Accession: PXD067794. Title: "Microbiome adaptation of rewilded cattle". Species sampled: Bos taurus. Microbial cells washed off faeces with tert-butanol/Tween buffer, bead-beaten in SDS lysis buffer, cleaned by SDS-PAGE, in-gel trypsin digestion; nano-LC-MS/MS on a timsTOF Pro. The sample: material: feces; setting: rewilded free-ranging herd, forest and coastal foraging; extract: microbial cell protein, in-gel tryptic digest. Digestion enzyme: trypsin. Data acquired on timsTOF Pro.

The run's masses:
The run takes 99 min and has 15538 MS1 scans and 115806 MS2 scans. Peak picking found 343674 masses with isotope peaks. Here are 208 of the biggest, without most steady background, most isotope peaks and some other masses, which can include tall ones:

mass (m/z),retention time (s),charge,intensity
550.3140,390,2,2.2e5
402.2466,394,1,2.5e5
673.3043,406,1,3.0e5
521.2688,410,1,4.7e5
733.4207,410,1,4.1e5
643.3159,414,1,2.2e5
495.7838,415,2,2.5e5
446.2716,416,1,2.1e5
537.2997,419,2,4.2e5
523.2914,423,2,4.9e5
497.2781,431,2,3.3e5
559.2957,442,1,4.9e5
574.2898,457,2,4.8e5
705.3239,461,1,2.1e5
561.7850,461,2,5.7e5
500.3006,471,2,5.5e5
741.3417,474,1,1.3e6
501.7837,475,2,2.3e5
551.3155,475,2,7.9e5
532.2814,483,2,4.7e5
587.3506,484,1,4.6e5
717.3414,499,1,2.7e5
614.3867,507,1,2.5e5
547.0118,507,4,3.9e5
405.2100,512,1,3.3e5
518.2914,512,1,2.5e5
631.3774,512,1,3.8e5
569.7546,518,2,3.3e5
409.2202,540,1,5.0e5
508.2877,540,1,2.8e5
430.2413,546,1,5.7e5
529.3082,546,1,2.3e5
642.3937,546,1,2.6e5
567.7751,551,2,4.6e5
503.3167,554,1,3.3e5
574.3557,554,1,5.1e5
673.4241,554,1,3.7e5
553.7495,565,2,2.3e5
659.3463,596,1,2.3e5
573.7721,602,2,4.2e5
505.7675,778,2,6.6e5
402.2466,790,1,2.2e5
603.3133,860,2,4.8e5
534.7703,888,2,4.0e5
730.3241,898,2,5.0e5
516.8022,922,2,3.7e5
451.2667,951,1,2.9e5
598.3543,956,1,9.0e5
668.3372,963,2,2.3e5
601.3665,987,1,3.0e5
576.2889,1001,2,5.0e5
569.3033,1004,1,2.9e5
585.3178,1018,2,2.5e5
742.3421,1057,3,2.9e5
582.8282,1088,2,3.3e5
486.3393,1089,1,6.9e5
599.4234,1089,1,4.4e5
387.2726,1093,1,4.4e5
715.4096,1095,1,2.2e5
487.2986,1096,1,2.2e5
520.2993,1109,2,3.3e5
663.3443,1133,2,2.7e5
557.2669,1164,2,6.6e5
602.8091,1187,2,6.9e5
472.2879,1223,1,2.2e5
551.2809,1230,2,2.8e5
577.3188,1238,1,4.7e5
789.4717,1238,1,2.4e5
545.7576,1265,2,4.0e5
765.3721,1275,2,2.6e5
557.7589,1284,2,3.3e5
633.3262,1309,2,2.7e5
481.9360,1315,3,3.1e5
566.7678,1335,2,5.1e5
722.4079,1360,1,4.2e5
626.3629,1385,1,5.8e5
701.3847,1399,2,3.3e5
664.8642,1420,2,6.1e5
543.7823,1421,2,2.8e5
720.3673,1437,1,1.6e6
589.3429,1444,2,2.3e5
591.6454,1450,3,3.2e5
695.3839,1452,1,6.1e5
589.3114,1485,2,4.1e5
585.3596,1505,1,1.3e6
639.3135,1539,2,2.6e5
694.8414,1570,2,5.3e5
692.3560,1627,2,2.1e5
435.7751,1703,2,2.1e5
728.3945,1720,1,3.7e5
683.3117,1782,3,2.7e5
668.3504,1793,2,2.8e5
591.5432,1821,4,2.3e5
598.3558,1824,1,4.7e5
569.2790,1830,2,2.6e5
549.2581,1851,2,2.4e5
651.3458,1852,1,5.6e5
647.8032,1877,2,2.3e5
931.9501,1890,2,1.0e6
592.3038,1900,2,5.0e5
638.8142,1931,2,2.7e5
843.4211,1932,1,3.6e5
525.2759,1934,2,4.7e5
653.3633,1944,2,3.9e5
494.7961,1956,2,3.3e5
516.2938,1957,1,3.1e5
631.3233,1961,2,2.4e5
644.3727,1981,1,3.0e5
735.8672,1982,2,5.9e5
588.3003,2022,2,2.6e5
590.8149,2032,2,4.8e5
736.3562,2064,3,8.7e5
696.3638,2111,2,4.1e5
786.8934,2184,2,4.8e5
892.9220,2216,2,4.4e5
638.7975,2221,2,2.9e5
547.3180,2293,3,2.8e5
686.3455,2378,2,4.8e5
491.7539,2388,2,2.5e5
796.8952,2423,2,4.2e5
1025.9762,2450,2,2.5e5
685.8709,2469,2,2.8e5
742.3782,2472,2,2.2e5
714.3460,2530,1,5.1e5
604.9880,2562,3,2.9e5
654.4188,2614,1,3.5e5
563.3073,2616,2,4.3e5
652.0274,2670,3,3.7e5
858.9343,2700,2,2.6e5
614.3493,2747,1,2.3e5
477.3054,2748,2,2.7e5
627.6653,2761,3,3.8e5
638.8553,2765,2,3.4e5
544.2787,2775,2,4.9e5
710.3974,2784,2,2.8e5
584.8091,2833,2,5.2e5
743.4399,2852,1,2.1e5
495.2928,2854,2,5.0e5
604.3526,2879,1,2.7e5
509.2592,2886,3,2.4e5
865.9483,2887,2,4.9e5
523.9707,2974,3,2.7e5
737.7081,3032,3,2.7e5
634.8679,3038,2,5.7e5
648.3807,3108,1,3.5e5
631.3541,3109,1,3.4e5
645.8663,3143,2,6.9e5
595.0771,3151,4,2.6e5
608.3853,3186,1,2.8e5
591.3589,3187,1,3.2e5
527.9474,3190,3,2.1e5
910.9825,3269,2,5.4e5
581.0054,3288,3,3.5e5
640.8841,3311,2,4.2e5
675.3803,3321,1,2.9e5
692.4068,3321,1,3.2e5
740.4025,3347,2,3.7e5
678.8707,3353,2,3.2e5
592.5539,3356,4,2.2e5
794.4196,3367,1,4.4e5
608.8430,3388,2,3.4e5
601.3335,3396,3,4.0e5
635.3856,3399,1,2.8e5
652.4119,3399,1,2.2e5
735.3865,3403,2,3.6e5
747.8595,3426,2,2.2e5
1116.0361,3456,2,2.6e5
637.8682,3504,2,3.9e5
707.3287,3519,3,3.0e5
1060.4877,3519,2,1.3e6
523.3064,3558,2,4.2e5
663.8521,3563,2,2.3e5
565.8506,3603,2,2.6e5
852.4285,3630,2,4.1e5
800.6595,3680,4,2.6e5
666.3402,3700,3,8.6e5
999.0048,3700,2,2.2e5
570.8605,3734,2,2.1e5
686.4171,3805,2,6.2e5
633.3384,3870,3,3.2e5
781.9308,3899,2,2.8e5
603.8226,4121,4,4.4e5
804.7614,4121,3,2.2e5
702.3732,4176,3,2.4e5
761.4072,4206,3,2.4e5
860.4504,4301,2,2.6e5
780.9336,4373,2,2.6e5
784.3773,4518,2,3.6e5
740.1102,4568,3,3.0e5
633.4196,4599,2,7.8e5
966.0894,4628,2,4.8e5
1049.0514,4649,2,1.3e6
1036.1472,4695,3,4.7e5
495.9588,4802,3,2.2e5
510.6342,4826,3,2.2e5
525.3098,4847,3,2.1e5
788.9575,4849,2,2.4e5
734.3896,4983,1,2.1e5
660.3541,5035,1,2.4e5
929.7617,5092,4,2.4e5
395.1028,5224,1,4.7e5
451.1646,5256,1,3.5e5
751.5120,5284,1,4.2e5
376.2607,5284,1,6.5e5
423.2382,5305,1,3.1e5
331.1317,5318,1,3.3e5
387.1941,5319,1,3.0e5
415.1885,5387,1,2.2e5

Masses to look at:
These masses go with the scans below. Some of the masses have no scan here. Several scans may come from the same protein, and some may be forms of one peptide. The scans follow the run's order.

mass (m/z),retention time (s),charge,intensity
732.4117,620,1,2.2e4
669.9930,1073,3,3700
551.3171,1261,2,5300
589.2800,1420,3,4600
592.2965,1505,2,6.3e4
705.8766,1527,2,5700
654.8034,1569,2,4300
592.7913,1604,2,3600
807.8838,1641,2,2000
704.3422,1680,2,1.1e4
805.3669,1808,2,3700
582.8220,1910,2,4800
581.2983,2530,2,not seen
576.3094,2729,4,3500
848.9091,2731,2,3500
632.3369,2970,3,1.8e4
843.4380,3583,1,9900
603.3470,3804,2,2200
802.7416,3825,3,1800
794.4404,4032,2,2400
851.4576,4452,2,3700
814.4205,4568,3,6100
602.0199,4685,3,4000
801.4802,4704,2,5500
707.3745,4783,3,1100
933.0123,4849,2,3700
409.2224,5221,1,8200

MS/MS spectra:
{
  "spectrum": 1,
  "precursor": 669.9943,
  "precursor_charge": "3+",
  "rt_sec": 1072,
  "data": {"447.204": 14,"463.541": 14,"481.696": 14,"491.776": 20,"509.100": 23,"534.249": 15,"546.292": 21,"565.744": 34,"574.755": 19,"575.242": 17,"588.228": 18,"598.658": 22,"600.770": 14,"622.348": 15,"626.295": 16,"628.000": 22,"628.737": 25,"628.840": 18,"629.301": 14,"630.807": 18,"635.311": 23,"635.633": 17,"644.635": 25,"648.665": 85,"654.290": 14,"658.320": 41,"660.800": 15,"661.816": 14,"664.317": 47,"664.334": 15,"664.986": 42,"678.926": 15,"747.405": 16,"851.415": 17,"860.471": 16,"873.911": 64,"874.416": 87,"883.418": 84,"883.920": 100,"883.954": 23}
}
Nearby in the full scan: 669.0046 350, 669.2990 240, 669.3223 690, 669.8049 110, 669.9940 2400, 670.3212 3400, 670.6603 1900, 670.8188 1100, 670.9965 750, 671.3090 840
Ranking:
1) NKGM[Oxidation]NVEEETLIEKDSR | good
From: Mucin 13, cell surface associated (MUC13, E1BAQ3)
Labelled peaks: b4 at 447.204; b10-H2O^2+ at 565.744; b10^2+ at 574.755; precursor-CH4SO^3+ at 648.665; precursor-NH3^3+ at 664.317; y6 at 747.405; y15-CH4SO^2+ at 851.415; y7 at 860.471; b15^2+ at 873.911; y15-H2O^2+ at 874.416; y15^2+ at 883.418; y15^2+ M+1 at 883.920

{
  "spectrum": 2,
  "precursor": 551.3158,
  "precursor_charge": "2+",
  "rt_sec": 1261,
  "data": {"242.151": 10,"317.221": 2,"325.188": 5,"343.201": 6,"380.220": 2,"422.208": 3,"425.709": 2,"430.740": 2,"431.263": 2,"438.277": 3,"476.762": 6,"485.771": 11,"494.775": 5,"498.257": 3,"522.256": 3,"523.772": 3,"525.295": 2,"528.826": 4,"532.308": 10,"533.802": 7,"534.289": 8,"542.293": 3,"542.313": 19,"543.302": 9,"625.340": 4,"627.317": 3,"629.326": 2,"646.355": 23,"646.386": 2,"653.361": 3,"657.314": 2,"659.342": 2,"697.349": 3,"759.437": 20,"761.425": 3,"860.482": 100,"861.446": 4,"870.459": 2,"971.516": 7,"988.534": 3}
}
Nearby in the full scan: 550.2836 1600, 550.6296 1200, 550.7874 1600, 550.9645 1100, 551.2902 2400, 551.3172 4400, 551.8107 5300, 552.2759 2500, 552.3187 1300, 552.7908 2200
Ranking:
1) LQTLNTNVAK | firm
From: Alkaline phosphatase, tissue-nonspecific isozyme (ALPL, P09487)
Labelled peaks: b2 at 242.151; y3 at 317.221; b3-H2O at 325.188; b3 at 343.201; y7^2+ at 380.220; y8^2+ at 430.740; y4 at 431.263; b4-H2O at 438.277; y9-H2O^2+ at 485.771; y9^2+ at 494.775; y5 at 532.308; precursor-H2O^2+ at 542.313; y6-NH3 at 629.326; y6 at 646.355; b6-H2O at 653.361; y7 at 759.437; y8 at 860.482; y9-NH3 at 971.516; y9 at 988.534

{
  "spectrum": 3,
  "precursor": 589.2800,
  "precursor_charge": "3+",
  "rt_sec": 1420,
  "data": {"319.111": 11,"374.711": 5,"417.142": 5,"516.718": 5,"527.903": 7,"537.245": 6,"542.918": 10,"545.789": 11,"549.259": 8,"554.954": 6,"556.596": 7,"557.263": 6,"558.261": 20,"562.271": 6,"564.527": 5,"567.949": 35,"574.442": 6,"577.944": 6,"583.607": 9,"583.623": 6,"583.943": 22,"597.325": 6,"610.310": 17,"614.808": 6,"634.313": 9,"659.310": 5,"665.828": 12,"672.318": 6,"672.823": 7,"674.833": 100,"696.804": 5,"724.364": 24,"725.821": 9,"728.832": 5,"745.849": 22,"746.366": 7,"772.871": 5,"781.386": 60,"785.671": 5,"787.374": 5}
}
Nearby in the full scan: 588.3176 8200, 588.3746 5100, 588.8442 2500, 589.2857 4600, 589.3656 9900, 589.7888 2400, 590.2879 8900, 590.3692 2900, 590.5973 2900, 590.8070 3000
Ranking:
1) GM[Oxidation]NVEEETLIEKDSR | good
From: Mucin 13, cell surface associated (MUC13, E1BAQ3)
Labelled peaks: y9^2+ at 545.789; precursor-CH4SO^3+ at 567.949; precursor-NH3^3+ at 583.607; y10^2+ at 610.310; y5 at 634.313; y11-H2O^2+ at 665.828; y11^2+ at 674.833; y12^2+ at 724.364; y13-NH3^2+ at 772.871; y13^2+ at 781.386

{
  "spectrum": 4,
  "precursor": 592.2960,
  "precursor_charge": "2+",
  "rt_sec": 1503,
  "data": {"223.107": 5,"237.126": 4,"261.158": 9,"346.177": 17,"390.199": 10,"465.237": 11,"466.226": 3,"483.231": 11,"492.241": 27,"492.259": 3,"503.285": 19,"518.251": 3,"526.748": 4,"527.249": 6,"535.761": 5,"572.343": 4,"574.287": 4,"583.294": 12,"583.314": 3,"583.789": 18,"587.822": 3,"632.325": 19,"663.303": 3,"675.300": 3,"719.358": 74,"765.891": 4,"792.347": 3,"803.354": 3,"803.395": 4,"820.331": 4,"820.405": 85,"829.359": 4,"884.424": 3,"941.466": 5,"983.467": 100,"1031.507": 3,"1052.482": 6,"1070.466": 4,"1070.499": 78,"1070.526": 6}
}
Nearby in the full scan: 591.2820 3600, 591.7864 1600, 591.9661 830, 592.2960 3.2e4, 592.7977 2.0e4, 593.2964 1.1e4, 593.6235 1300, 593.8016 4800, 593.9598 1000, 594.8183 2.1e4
Ranking:
1) ISYTSELENK | firm
From: Mucin 13, cell surface associated (MUC13, E1BAQ3)
Labelled peaks: y2 at 261.158; b3-H2O at 346.177; y3 at 390.199; b4 at 465.237; y8-H2O^2+ at 483.231; y8^2+ at 492.241; y4 at 503.285; y9-H2O^2+ at 526.748; y9-NH3^2+ at 527.249; y9^2+ at 535.761; precursor-H2O^2+ at 583.294; precursor-NH3^2+ at 583.789; y5 at 632.325; b6-H2O at 663.303; y6 at 719.358; y7 at 820.405; y8 at 983.467; y9-H2O at 1052.482; y9 at 1070.499

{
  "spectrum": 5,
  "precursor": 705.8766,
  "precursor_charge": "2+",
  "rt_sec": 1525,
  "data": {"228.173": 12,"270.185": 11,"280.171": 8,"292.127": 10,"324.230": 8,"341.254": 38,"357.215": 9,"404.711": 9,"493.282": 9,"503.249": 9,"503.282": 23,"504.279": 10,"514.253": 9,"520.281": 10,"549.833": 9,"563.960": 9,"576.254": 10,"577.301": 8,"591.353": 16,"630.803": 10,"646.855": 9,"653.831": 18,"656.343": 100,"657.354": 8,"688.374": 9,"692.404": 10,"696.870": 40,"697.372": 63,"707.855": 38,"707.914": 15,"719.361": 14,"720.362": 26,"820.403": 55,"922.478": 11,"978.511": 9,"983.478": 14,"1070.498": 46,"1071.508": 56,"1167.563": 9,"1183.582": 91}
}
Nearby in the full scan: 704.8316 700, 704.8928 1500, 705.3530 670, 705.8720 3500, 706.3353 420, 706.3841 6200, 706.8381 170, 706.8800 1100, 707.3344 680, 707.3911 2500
Compared with scan 4, the neutral mass is about 227.16 Da heavier. The peaks in common include scan 4's y4, y6, y7 and y9.
Ranking:
1) VKISYTSELENK | firm
From: Mucin 13, cell surface associated (MUC13, E1BAQ3)
Labelled peaks: b2 at 228.173; b3-NH3 at 324.230; b3 at 341.254; y4 at 503.282; b5 at 591.353; y11^2+ at 656.343; precursor-H2O^2+ at 696.870; precursor-H2O^2+ M+1 at 697.372; y6 at 719.361; y7 at 820.403; y9 at 1070.498; y9 M+1 at 1071.508; y10 at 1183.582

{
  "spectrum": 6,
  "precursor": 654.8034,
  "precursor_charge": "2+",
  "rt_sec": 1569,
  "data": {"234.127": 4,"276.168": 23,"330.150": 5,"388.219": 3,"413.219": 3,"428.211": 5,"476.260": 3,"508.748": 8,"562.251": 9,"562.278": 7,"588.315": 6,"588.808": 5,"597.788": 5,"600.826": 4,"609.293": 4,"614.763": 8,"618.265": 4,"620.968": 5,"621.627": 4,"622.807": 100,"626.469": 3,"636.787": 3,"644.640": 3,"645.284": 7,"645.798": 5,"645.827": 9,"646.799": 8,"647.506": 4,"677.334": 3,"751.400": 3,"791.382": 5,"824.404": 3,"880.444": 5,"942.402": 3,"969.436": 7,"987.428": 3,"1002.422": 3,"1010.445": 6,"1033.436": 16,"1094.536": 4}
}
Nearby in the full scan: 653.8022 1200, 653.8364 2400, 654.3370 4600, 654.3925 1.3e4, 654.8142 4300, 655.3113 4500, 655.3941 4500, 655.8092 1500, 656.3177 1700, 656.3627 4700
Ranking: not identified

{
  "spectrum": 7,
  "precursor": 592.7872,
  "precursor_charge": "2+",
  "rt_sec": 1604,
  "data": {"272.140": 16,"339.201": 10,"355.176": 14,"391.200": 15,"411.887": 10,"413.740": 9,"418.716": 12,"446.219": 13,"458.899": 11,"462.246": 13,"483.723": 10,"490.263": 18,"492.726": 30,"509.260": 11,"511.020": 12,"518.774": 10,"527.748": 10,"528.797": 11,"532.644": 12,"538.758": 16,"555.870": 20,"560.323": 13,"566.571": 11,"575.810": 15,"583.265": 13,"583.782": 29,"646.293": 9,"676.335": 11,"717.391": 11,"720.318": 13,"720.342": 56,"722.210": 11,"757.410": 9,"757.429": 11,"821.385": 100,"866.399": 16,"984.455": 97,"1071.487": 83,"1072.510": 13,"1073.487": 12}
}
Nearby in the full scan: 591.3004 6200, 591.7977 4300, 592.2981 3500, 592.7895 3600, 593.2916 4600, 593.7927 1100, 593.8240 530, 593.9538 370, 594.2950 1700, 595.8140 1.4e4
Compared with scan 4, the neutral mass is about 0.98 Da heavier. Shifted by that mass, divided by the ion's charge: that scan's y6 to 720.342, y7 to 821.385, y8 to 984.455, y8^2+ to 492.726, y9 to 1071.487.
Ranking:
1) ISYTSELEN[Deamidated]K | fair
From: Mucin 13, cell surface associated (MUC13, E1BAQ3), if the peptide is right
Labelled peaks: y8-H2O^2+ at 483.723; y8^2+ at 492.726; precursor-H2O^2+ at 583.782; y6 at 720.342; y7 at 821.385; y8 at 984.455; y9 at 1071.487

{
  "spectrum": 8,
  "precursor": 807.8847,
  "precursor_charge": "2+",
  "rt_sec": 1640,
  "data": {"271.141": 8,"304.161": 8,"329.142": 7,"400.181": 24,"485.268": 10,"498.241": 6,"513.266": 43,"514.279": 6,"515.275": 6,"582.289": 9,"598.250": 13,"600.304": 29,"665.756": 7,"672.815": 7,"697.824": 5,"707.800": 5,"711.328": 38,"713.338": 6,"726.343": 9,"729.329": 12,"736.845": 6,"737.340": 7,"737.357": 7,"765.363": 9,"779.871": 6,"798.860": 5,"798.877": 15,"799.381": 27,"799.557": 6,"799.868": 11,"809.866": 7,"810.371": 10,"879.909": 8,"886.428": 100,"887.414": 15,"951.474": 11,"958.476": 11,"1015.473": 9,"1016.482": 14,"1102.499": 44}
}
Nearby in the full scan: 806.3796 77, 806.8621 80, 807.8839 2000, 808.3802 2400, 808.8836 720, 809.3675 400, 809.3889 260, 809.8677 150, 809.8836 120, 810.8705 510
Ranking:
1) AAQELSEPEENLER | firm
From: E3 ubiquitin-protein ligase RNF213 (LOC509283, G3N0D1)
Labelled peaks: b3 at 271.141; y2 at 304.161; AQE internal at 329.142; b4 at 400.181; a5 at 485.268; b5 at 513.266; b6-H2O at 582.289; b6 at 600.304; y11^2+ at 672.815; b7-H2O at 711.328; y12^2+ at 736.845; y12^2+ M+1 at 737.340; precursor-H2O^2+ at 798.877; precursor-H2O^2+ M+1 at 799.381; y7 at 886.428; y8 at 1015.473; y9 at 1102.499

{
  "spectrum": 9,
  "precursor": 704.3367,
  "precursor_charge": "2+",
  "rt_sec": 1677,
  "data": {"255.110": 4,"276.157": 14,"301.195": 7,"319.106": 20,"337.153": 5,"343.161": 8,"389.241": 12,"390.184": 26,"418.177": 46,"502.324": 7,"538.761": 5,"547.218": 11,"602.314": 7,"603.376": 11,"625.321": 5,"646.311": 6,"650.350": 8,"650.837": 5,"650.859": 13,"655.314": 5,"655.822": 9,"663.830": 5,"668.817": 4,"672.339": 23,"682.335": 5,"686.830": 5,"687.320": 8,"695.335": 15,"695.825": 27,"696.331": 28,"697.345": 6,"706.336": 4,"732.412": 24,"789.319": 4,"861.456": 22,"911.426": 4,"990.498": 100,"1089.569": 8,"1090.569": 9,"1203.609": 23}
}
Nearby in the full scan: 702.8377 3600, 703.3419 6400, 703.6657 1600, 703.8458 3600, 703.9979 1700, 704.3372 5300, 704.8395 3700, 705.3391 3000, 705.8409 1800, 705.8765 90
Ranking:
1) GM[Oxidation]NVEEETLIEK | firm
From: Mucin 13, cell surface associated (MUC13, E1BAQ3)
Labelled peaks: b3-CH4SO at 255.110; y2 at 276.157; b3 at 319.106; NVE internal at 343.161; y3 at 389.241; a4 at 390.184; b4 at 418.177; y4 at 502.324; b5 at 547.218; y10^2+ at 602.314; y5 at 603.376; precursor-CH4SO^2+ at 672.339; precursor-H2O^2+ at 695.335; precursor-NH3^2+ at 695.825; precursor-NH3^2+ M+1 at 696.331; y6 at 732.412; y7 at 861.456; y8 at 990.498; y9 at 1089.569; y9 M+1 at 1090.569; y10 at 1203.609

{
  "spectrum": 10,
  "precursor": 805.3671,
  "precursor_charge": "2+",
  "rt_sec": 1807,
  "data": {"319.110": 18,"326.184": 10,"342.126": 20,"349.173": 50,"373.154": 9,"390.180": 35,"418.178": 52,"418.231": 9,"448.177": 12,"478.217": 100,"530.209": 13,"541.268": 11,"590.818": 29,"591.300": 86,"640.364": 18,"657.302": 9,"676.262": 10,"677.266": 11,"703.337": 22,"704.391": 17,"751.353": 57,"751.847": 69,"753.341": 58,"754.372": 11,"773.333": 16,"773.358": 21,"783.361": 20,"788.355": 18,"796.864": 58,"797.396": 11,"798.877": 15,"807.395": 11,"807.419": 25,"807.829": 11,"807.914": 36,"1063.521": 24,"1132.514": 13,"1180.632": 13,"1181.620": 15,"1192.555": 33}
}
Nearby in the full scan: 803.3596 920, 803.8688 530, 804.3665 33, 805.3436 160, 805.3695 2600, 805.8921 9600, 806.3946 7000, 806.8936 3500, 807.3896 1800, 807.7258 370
Compared with scan 9, this peptide measures about 202.06 Da heavier. Recurring here: that scan's b3 and b4. Shifted by that mass: scan 9's y2 to 478.217 (y4 here), y3 to 591.300 (y5 here), y4 to 704.391 (y6 here), y7 to 1063.521 (y9 here), y8 to 1192.555 (y10 here).
Ranking:
1) GM[Oxidation]NVEEETLIEKDS | firm
From: Mucin 13, cell surface associated (MUC13, E1BAQ3)
Labelled peaks: b3 at 319.110; y3 at 349.173; a4 at 390.180; b4 at 418.178; y4 at 478.217; y5 at 591.300; b6 at 676.262; y12^2+ at 703.337; y6 at 704.391; precursor-NH3^2+ at 796.864; y9 at 1063.521; b10 at 1132.514; y10 at 1192.555

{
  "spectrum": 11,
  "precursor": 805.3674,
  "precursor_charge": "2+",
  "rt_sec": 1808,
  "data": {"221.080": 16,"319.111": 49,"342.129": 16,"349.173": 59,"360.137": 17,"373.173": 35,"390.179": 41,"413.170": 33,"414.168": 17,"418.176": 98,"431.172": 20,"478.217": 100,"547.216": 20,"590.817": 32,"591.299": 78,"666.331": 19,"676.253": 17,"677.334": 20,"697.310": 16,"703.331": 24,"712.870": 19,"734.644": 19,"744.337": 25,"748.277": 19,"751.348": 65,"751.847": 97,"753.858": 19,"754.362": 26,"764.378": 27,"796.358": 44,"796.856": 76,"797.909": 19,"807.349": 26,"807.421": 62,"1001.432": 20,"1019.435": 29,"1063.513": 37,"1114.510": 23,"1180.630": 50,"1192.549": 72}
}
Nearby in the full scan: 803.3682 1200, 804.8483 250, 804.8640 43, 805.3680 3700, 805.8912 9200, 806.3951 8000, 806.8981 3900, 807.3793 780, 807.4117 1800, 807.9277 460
Same precursor as scan 10 and at about the same time. The peaks in common include scan 10's b4, b6, y3, y4, y5, y9, y10 and y12^2+.
Ranking:
1) GM[Oxidation]NVEEETLIEKDS | firm
From: Mucin 13, cell surface associated (MUC13, E1BAQ3)
Labelled peaks: y2 at 221.080; b3 at 319.111; y3 at 349.173; EKD internal at 373.173; a4 at 390.179; b4 at 418.176; y4 at 478.217; b5 at 547.216; y5 at 591.299; b6 at 676.253; y12^2+ at 703.331; b13-NH3^2+ at 744.337; precursor-H2O^2+ at 796.358; precursor-NH3^2+ at 796.856; b9-H2O at 1001.432; b9 at 1019.435; y9 at 1063.513; b10-H2O at 1114.510; y10 at 1192.549

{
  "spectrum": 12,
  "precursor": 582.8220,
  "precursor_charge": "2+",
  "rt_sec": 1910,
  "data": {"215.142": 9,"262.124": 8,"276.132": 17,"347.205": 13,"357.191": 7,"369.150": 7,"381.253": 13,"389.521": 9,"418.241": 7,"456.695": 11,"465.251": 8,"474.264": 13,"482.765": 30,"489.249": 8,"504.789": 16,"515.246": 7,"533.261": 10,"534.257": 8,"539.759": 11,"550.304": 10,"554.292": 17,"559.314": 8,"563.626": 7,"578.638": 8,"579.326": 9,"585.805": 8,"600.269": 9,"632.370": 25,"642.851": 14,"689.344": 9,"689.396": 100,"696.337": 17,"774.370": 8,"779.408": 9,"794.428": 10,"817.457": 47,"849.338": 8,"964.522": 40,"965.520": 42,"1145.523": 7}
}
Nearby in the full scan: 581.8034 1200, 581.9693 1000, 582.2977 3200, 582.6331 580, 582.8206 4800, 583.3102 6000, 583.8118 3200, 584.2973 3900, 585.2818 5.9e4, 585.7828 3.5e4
Ranking:
1) TVFQGTLAATR | firm
From: E3 ubiquitin-protein ligase RNF213 (LOC509283, G3N0D1)
Labelled peaks: y3 at 347.205; y4 at 418.241; y9^2+ at 482.765; y6 at 632.370; y7 at 689.396; y8 at 817.457; y9 at 964.522; y9 M+1 at 965.520

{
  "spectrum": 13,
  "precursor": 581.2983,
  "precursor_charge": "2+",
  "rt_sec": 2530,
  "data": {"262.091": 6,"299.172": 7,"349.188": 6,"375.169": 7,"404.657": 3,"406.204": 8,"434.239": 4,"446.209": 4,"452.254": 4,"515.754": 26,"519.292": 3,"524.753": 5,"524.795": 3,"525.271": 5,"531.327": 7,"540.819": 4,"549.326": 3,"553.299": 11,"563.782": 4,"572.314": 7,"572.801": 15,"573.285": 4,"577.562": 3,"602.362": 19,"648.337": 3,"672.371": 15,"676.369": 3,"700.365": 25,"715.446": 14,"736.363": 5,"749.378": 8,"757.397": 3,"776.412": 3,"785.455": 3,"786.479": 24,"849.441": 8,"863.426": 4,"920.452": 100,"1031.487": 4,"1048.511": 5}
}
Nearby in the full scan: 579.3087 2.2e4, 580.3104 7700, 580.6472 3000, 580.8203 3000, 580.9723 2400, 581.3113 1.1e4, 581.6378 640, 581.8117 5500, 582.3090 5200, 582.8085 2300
Ranking:
1) IQGYFTSFAK | firm
From: E3 ubiquitin-protein ligase RNF213 (LOC509283, G3N0D1)
Labelled peaks: b3 at 299.172; y4-H2O at 434.239; y4 at 452.254; y9-H2O^2+ at 515.754; y9^2+ at 524.753; y5 at 553.299; y6 at 700.365; y7 at 863.426; y8 at 920.452; y9-NH3 at 1031.487; y9 at 1048.511
Probably co-isolated: M[Oxidation]NLAIALTAAR/2 at m/z 580.82, with b3 at 375.169; b4 at 446.209; y5 at 531.327; y6 at 602.362; y7 at 715.446; y8 at 786.479

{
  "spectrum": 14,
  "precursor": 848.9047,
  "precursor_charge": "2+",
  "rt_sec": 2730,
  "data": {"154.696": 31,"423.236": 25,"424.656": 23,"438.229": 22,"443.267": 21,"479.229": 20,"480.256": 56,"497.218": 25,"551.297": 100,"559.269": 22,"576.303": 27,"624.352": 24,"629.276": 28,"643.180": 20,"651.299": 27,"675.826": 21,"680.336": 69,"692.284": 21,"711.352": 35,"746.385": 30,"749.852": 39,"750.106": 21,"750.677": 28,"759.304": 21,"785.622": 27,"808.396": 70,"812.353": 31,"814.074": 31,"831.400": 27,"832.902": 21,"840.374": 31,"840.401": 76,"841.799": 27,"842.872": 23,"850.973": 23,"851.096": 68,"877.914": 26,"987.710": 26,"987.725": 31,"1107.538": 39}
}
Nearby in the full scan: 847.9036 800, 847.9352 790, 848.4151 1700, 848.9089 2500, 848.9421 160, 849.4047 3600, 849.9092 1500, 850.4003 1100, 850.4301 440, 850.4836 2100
Ranking:
1) EAFNQDALQEAGTFR | good
From: E3 ubiquitin-protein ligase RNF213 (LOC509283, G3N0D1)
Labelled peaks: y3 at 423.236; y4 at 480.256; y5 at 551.297; y6 at 680.336; y7 at 808.396; y10 at 1107.538

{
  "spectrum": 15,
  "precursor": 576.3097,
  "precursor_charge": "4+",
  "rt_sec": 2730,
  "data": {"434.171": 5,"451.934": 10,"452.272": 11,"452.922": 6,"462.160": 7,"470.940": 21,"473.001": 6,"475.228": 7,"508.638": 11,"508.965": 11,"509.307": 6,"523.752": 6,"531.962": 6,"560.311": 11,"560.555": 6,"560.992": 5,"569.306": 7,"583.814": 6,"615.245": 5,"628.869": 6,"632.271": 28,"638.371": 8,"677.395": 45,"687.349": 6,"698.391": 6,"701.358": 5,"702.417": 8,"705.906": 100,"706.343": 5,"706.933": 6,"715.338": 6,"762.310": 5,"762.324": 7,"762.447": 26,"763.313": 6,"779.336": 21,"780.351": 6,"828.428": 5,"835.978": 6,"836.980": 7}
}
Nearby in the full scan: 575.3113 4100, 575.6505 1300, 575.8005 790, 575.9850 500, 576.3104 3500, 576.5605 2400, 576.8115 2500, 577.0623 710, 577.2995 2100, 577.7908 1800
Ranking:
1) M[Oxidation]AENLGFLGPLKNQAADQIKK | good
From: Succinate--CoA ligase [GDP-forming] subunit beta, mitochondrial (SUCLG2, Q3MHX5)
Labelled peaks: a4 at 434.171; y12^3+ at 451.934; y12^3+ M+1 at 452.272; b4 at 462.160; y13^3+ at 470.940; y14^3+ at 508.638; precursor-CH4SO^4+ at 560.311; b6-NH3 at 615.245; y11^2+ at 628.869; b6 at 632.271; y12^2+ at 677.395; b13^2+ at 701.358; y6 at 702.417; y13^2+ at 705.906; b7-CH4SO at 715.338; b7-NH3 at 762.310; y14^2+ at 762.447; b7 at 779.336; b8-CH4SO at 828.428; y15^2+ at 835.978

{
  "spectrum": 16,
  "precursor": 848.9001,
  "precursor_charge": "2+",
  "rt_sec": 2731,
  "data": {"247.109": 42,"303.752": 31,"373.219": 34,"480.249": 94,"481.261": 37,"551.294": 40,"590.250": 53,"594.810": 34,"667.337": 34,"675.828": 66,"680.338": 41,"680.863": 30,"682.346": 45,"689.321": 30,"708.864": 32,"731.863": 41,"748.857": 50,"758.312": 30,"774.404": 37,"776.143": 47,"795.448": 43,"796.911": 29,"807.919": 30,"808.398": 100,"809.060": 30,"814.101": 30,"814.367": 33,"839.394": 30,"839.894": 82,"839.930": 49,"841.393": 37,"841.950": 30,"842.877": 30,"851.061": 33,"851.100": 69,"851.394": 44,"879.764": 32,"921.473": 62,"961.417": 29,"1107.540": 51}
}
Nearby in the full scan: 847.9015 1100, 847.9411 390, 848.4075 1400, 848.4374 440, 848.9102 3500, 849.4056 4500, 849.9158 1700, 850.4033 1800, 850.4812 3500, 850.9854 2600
The same precursor as scan 14 and at about the same time. Shared peaks include that scan's y4, y5, y6, y7 and y10.
Ranking:
1) EAFNQDALQEAGTFR | firm
From: E3 ubiquitin-protein ligase RNF213 (LOC509283, G3N0D1)
Labelled peaks: y4 at 480.249; y5 at 551.294; b5 at 590.250; y6 at 680.338; y13^2+ at 748.857; b7-H2O at 758.312; y7 at 808.398; precursor-H2O^2+ at 839.894; y8 at 921.473; y10 at 1107.540

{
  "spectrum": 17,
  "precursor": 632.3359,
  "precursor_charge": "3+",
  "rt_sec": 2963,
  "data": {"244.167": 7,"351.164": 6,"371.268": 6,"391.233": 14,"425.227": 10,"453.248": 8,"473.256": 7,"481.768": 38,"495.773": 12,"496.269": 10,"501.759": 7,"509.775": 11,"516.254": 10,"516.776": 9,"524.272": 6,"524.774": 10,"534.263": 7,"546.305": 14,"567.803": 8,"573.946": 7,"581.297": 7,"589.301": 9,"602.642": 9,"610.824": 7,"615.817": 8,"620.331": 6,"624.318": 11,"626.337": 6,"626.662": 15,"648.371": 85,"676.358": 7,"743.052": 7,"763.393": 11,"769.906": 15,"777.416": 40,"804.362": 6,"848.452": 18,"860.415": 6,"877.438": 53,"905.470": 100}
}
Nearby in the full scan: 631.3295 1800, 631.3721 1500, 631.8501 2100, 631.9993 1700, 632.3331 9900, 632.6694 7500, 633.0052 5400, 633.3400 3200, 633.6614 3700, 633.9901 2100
Ranking:
1) LKETGFSNLGAEGSIFPK | firm
From: Mucin 13, cell surface associated (MUC13, E1BAQ3)
Labelled peaks: y2 at 244.167; y3 at 391.233; y9^2+ at 453.248; b9^2+ at 495.773; y10^2+ at 509.775; b10^2+ at 524.272; b12^2+ at 624.318; precursor-H2O^3+ at 626.337; precursor-NH3^3+ at 626.662; y6 at 648.371; b6 at 676.358; b7 at 763.393; y7 at 777.416; y8 at 848.452; b8-NH3 at 860.415; b8 at 877.438; y9 at 905.470

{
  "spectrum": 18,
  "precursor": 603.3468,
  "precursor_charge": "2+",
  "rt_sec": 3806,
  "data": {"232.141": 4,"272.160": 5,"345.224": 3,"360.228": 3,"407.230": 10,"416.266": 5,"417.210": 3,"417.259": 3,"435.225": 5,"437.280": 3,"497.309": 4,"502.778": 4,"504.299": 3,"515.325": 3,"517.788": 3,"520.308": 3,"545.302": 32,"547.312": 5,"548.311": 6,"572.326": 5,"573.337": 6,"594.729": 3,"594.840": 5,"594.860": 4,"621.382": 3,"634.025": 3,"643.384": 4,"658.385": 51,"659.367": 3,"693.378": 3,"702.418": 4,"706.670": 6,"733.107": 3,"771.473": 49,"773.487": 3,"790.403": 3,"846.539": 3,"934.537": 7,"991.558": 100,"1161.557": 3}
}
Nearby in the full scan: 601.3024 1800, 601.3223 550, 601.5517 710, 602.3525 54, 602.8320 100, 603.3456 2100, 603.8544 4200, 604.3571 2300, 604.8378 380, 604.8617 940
Ranking:
1) TIGYLLEAIGR | firm
From: Ectonucleotide pyrophosphatase/phosphodiesterase family member 7-like (LOC521021, E1B9U6)
Labelled peaks: y2 at 232.141; b3 at 272.160; y3 at 345.224; a4 at 407.230; y4 at 416.266; b4-H2O at 417.210; b4 at 435.225; y5 at 545.302; b5 at 548.311; precursor-NH3^2+ at 594.840; b6-H2O at 643.384; y6 at 658.385; y7 at 771.473; y8 at 934.537; y9 at 991.558

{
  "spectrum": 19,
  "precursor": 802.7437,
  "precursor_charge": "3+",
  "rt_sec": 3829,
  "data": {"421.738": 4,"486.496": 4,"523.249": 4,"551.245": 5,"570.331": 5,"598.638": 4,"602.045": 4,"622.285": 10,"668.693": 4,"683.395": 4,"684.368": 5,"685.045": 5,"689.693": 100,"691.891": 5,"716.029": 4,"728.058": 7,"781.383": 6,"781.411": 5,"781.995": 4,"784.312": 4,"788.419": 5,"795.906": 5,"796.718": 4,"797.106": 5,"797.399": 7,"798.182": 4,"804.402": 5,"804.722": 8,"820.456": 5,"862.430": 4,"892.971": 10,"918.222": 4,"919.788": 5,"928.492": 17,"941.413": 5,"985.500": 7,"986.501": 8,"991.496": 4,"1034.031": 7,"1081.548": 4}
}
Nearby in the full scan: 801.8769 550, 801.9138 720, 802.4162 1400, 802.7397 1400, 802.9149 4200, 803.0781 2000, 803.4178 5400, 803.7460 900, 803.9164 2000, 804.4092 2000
Ranking:
1) [Gln->pyro-Glu]-QDLPNAM[Oxidation]NAAEITDKLGLHSLR | tentative
From: ADP-ribosylation factor 1 (ARF1, P84080) (or a close relative), if the peptide is right
Labelled peaks: a5 at 523.249; b5 at 551.245; y10^2+ at 570.331; b6 at 622.285; y19^3+ at 689.693; precursor-CH4SO^3+ at 781.411; y16^2+ at 892.971; y17^2+ at 928.492; y18^2+ at 985.500; y19^2+ at 1034.031

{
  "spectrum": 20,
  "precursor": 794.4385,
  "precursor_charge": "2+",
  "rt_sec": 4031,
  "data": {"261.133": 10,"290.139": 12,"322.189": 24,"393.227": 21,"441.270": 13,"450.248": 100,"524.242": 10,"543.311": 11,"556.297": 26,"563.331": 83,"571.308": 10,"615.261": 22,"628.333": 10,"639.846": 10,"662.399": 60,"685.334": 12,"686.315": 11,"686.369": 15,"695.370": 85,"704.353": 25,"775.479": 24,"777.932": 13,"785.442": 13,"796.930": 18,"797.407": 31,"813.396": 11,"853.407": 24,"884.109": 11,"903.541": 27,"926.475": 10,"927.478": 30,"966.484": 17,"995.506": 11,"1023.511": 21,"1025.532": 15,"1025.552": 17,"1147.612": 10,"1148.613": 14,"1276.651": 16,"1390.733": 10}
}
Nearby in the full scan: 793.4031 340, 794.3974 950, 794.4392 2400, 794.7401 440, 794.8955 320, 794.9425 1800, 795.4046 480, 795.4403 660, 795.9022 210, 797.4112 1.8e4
Ranking:
1) VVIEDEQLVLGAFR | firm
From: Twinfilin actin binding protein 2 (TWF2, A0AAA9RYK0)
Labelled peaks: y2 at 322.189; y3 at 393.227; b4 at 441.270; y4 at 450.248; b5 at 556.297; y5 at 563.331; y6 at 662.399; b6 at 685.334; y12-H2O^2+ at 686.369; y12^2+ at 695.370; y7 at 775.479; precursor-H2O^2+ at 785.442; b7 at 813.396; y8 at 903.541; b8 at 926.475; b9 at 1025.552; y10 at 1147.612; y11 at 1276.651

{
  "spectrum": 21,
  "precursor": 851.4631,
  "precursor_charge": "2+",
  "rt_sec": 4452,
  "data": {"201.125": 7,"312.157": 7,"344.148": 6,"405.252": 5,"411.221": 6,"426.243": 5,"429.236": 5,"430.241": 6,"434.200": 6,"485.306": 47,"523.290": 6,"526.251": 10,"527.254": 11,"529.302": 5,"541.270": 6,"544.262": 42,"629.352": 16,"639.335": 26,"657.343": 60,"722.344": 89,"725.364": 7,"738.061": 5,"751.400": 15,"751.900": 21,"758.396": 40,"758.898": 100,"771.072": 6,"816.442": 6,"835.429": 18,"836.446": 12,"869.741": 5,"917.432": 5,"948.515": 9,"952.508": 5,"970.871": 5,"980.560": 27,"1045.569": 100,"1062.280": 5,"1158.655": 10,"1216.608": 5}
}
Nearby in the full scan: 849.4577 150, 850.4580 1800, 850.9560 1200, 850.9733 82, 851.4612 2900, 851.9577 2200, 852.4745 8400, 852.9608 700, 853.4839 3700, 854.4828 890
Ranking:
1) TVVEDLPLLPFSESR | good
From: E3 ubiquitin-protein ligase RNF213 (LOC509283, G3N0D1)
Labelled peaks: b2 at 201.125; VED internal at 344.148; b4-H2O at 411.221; b4 at 429.236; y9^2+ at 523.290; b5-H2O at 526.251; b5 at 544.262; a6 at 629.352; b6-H2O at 639.335; b6 at 657.343; y6 at 722.344; y13^2+ at 751.400; y13^2+ M+1 at 751.900; y7 at 835.429; y8 at 948.515; b9 at 980.560; y9 at 1045.569; y10 at 1158.655

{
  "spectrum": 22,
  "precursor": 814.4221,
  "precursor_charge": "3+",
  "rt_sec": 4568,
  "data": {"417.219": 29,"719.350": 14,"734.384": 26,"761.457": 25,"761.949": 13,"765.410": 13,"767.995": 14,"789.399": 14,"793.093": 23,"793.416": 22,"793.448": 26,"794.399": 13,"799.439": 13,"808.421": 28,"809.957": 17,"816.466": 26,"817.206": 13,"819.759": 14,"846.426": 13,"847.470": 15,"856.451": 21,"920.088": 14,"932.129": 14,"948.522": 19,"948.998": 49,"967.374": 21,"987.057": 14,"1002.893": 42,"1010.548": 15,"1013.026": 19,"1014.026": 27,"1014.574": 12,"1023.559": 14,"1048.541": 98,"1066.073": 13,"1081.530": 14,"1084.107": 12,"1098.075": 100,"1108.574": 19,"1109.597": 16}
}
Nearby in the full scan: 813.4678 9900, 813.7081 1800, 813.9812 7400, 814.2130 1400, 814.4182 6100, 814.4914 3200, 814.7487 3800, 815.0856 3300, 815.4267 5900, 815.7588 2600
Ranking:
1) VM[Oxidation]VAEALDISRETYLAILM[Oxidation]DR | good
From: Succinate--CoA ligase [GDP-forming] subunit beta, mitochondrial (SUCLG2, Q3MHX5)
Labelled peaks: b4 at 417.219; y6 at 734.384; precursor-CH4SO^3+ at 793.093; precursor-H2O^3+ at 808.421; y7 at 847.470; y14^2+ at 856.451; y8 at 1010.548; y17^2+ at 1013.026; y18^2+ at 1048.541; y19-CH4SO^2+ at 1066.073; y19^2+ at 1098.075

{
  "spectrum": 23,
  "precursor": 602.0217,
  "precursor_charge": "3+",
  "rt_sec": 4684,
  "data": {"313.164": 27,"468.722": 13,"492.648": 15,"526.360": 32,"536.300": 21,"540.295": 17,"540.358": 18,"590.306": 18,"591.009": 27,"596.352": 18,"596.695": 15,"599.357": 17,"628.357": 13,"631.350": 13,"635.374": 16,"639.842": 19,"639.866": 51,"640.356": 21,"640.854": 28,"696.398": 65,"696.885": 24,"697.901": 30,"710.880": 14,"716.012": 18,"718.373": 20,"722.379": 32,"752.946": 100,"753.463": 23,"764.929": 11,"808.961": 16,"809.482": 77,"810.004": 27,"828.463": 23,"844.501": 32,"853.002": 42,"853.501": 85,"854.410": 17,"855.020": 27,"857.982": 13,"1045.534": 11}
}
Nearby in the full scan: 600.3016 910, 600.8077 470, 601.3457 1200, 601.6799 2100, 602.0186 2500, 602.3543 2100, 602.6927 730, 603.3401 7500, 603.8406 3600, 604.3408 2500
Ranking:
1) VSILLSLLDKDATFLR | firm
From: E3 ubiquitin-protein ligase RNF213 (LOC509283, G3N0D1)
Labelled peaks: b5 at 526.360; y10^2+ at 596.352; b11^2+ at 599.357; y11-NH3^2+ at 631.350; y11^2+ at 639.866; y12^2+ at 696.398; y6 at 722.379; y13^2+ at 752.946; y14^2+ at 809.482; y15-NH3^2+ at 844.501; y15^2+ at 853.002; y15^2+ M+1 at 853.501

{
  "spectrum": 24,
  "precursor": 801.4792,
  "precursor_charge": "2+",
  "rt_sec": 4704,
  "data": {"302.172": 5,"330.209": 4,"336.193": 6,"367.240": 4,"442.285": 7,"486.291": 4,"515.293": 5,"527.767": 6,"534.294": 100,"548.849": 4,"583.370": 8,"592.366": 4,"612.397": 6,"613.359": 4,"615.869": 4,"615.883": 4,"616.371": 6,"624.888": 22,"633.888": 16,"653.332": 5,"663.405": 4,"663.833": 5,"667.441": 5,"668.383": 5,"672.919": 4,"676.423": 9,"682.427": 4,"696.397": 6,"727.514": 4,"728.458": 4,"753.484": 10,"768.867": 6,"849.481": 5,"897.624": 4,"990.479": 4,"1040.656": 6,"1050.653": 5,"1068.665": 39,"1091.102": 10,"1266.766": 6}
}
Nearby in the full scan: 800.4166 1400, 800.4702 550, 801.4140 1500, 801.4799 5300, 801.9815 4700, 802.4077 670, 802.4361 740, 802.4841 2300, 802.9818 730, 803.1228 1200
Ranking:
1) LKLGEIVTTIPTIGF | fair
From: ADP-ribosylation factor 1 (ARF1, P84080) (or a close relative), if the peptide is right
Labelled peaks: VTT internal at 302.172; y3 at 336.193; y5 at 534.294; b11^2+ at 583.370; b12-H2O^2+ at 624.888; b12^2+ at 633.888; b7 at 753.484; y8 at 849.481; b10-H2O at 1050.653; b10 at 1068.665; b12 at 1266.766

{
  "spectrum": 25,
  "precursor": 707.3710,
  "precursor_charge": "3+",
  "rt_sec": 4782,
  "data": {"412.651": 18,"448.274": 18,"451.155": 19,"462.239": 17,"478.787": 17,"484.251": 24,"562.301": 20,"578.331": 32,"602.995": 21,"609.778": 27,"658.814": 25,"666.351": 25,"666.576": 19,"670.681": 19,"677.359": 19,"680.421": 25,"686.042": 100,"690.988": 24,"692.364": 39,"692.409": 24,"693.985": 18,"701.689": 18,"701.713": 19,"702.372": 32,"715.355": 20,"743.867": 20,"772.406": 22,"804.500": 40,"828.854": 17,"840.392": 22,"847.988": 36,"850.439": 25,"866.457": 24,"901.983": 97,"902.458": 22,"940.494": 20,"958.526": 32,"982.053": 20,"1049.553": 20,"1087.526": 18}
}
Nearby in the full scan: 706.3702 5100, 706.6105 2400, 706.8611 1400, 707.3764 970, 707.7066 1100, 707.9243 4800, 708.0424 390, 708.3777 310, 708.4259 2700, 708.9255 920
Ranking:
1) [Carbamidomethyl]-M[Oxidation]LAEDELRDAVLLVFANK | speculative
2) M[Oxidation]LQEDELRDAVLLVFANK | speculative
Different peptides fit this precursor.
From: ADP-ribosylation factor 1 (ARF1, P84080) (or a close relative), if the peptide is right
Labelled peaks for the leading candidate: y4-NH3 at 462.239; y5 at 578.331; b11^2+ at 658.814; precursor-CH4SO^3+ at 686.042; precursor-NH3^3+ at 701.689; b12^2+ at 715.355; y7 at 804.500; y15^2+ at 866.457; y16^2+ at 901.983; y17^2+ at 958.526

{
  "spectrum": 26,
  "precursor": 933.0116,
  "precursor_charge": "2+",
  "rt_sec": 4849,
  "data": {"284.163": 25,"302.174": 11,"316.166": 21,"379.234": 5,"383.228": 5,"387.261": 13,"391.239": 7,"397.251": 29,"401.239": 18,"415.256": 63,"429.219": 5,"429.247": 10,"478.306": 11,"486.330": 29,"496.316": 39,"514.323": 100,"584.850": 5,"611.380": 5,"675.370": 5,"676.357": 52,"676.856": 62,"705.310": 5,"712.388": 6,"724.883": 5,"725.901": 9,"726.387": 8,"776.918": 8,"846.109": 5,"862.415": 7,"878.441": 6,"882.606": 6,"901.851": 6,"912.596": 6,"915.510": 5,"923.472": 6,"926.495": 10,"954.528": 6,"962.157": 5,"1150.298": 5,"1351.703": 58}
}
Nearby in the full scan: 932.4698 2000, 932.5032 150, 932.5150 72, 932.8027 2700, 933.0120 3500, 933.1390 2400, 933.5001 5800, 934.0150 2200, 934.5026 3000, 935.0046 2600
Ranking:
1) LSTLVPQFNFLDVFPK | good
From: E3 ubiquitin-protein ligase RNF213 (LOC509283, G3N0D1)
Labelled peaks: b3-H2O at 284.163; b3 at 302.174; a4 at 387.261; y3 at 391.239; b4-H2O at 397.251; STLV internal at 401.239; b4 at 415.256; a5 at 486.330; b5-H2O at 496.316; b5 at 514.323; b6 at 611.380; y11^2+ at 676.357; y11^2+ M+1 at 676.856; y12^2+ at 725.901; y11 at 1351.703

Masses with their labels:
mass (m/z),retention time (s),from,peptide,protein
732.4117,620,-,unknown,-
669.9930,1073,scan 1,NKGM[Oxidation]NVEEETLIEKDSR,MUC13
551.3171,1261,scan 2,LQTLNTNVAK,ALPL
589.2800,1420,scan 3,GM[Oxidation]NVEEETLIEKDSR,MUC13
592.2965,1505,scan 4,ISYTSELENK,MUC13
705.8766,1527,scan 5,VKISYTSELENK,MUC13
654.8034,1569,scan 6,unknown,-
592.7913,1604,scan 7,ISYTSELEN[Deamidated]K (uncertain),"MUC13, if the peptide is right"
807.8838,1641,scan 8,AAQELSEPEENLER,E3 ubiquitin-protein ligase RNF213 (G3N0D1)
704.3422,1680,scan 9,GM[Oxidation]NVEEETLIEK,MUC13
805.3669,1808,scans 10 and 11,GM[Oxidation]NVEEETLIEKDS,MUC13
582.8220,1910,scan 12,TVFQGTLAATR,E3 ubiquitin-protein ligase RNF213 (G3N0D1)
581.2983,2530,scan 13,IQGYFTSFAK,E3 ubiquitin-protein ligase RNF213 (G3N0D1)
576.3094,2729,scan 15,M[Oxidation]AENLGFLGPLKNQAADQIKK,SUCLG2
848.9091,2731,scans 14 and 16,EAFNQDALQEAGTFR,E3 ubiquitin-protein ligase RNF213 (G3N0D1)
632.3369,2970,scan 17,LKETGFSNLGAEGSIFPK,MUC13
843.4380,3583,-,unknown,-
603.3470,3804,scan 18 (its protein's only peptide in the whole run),TIGYLLEAIGR,Ectonucleotide pyrophosphatase/phosphodiesterase family member 7-like (E1B9U6) (rests on one peptide)
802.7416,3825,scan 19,[Gln->pyro-Glu]-QDLPNAM[Oxidation]NAAEITDKLGLHSLR (uncertain),"ARF1 (or a close relative), if the peptide is right"
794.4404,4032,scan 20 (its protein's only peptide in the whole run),VVIEDEQLVLGAFR,TWF2 (rests on one peptide)
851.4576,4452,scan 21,TVVEDLPLLPFSESR,E3 ubiquitin-protein ligase RNF213 (G3N0D1)
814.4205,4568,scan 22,VM[Oxidation]VAEALDISRETYLAILM[Oxidation]DR,SUCLG2
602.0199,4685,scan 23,VSILLSLLDKDATFLR,E3 ubiquitin-protein ligase RNF213 (G3N0D1)
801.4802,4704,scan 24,LKLGEIVTTIPTIGF (uncertain),"ARF1 (or a close relative), if the peptide is right"
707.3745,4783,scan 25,[Carbamidomethyl]-M[Oxidation]LAEDELRDAVLLVFANK (only a guess),"ARF1 (or a close relative), if the peptide is right"
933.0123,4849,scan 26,LSTLVPQFNFLDVFPK,E3 ubiquitin-protein ligase RNF213 (G3N0D1)
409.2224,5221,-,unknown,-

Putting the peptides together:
- Scans 1, 3, 4, 5, 9, 10, 11 and 17: 7 peptides of Mucin 13, cell surface associated (MUC13, E1BAQ3). These scans cover residues 12-23, 238-254 and 258-275 of its 299 residues. Scan 7 may belong here too.
- Scans 8, 12, 13, 14, 16, 21, 23 and 26: 7 peptides of E3 ubiquitin-protein ligase RNF213 (LOC509283, G3N0D1). These scans cover residues 725-735, 1070-1083, 1576-1590, 1930-1945, 2744-2753, 3371-3386 and 3414-3428 of its 4998 residues.
- Scans 15 and 22: 2 peptides of Succinate--CoA ligase [GDP-forming] subunit beta, mitochondrial (SUCLG2, Q3MHX5). These scans cover residues 140-160 and 207-227 of its 432 residues.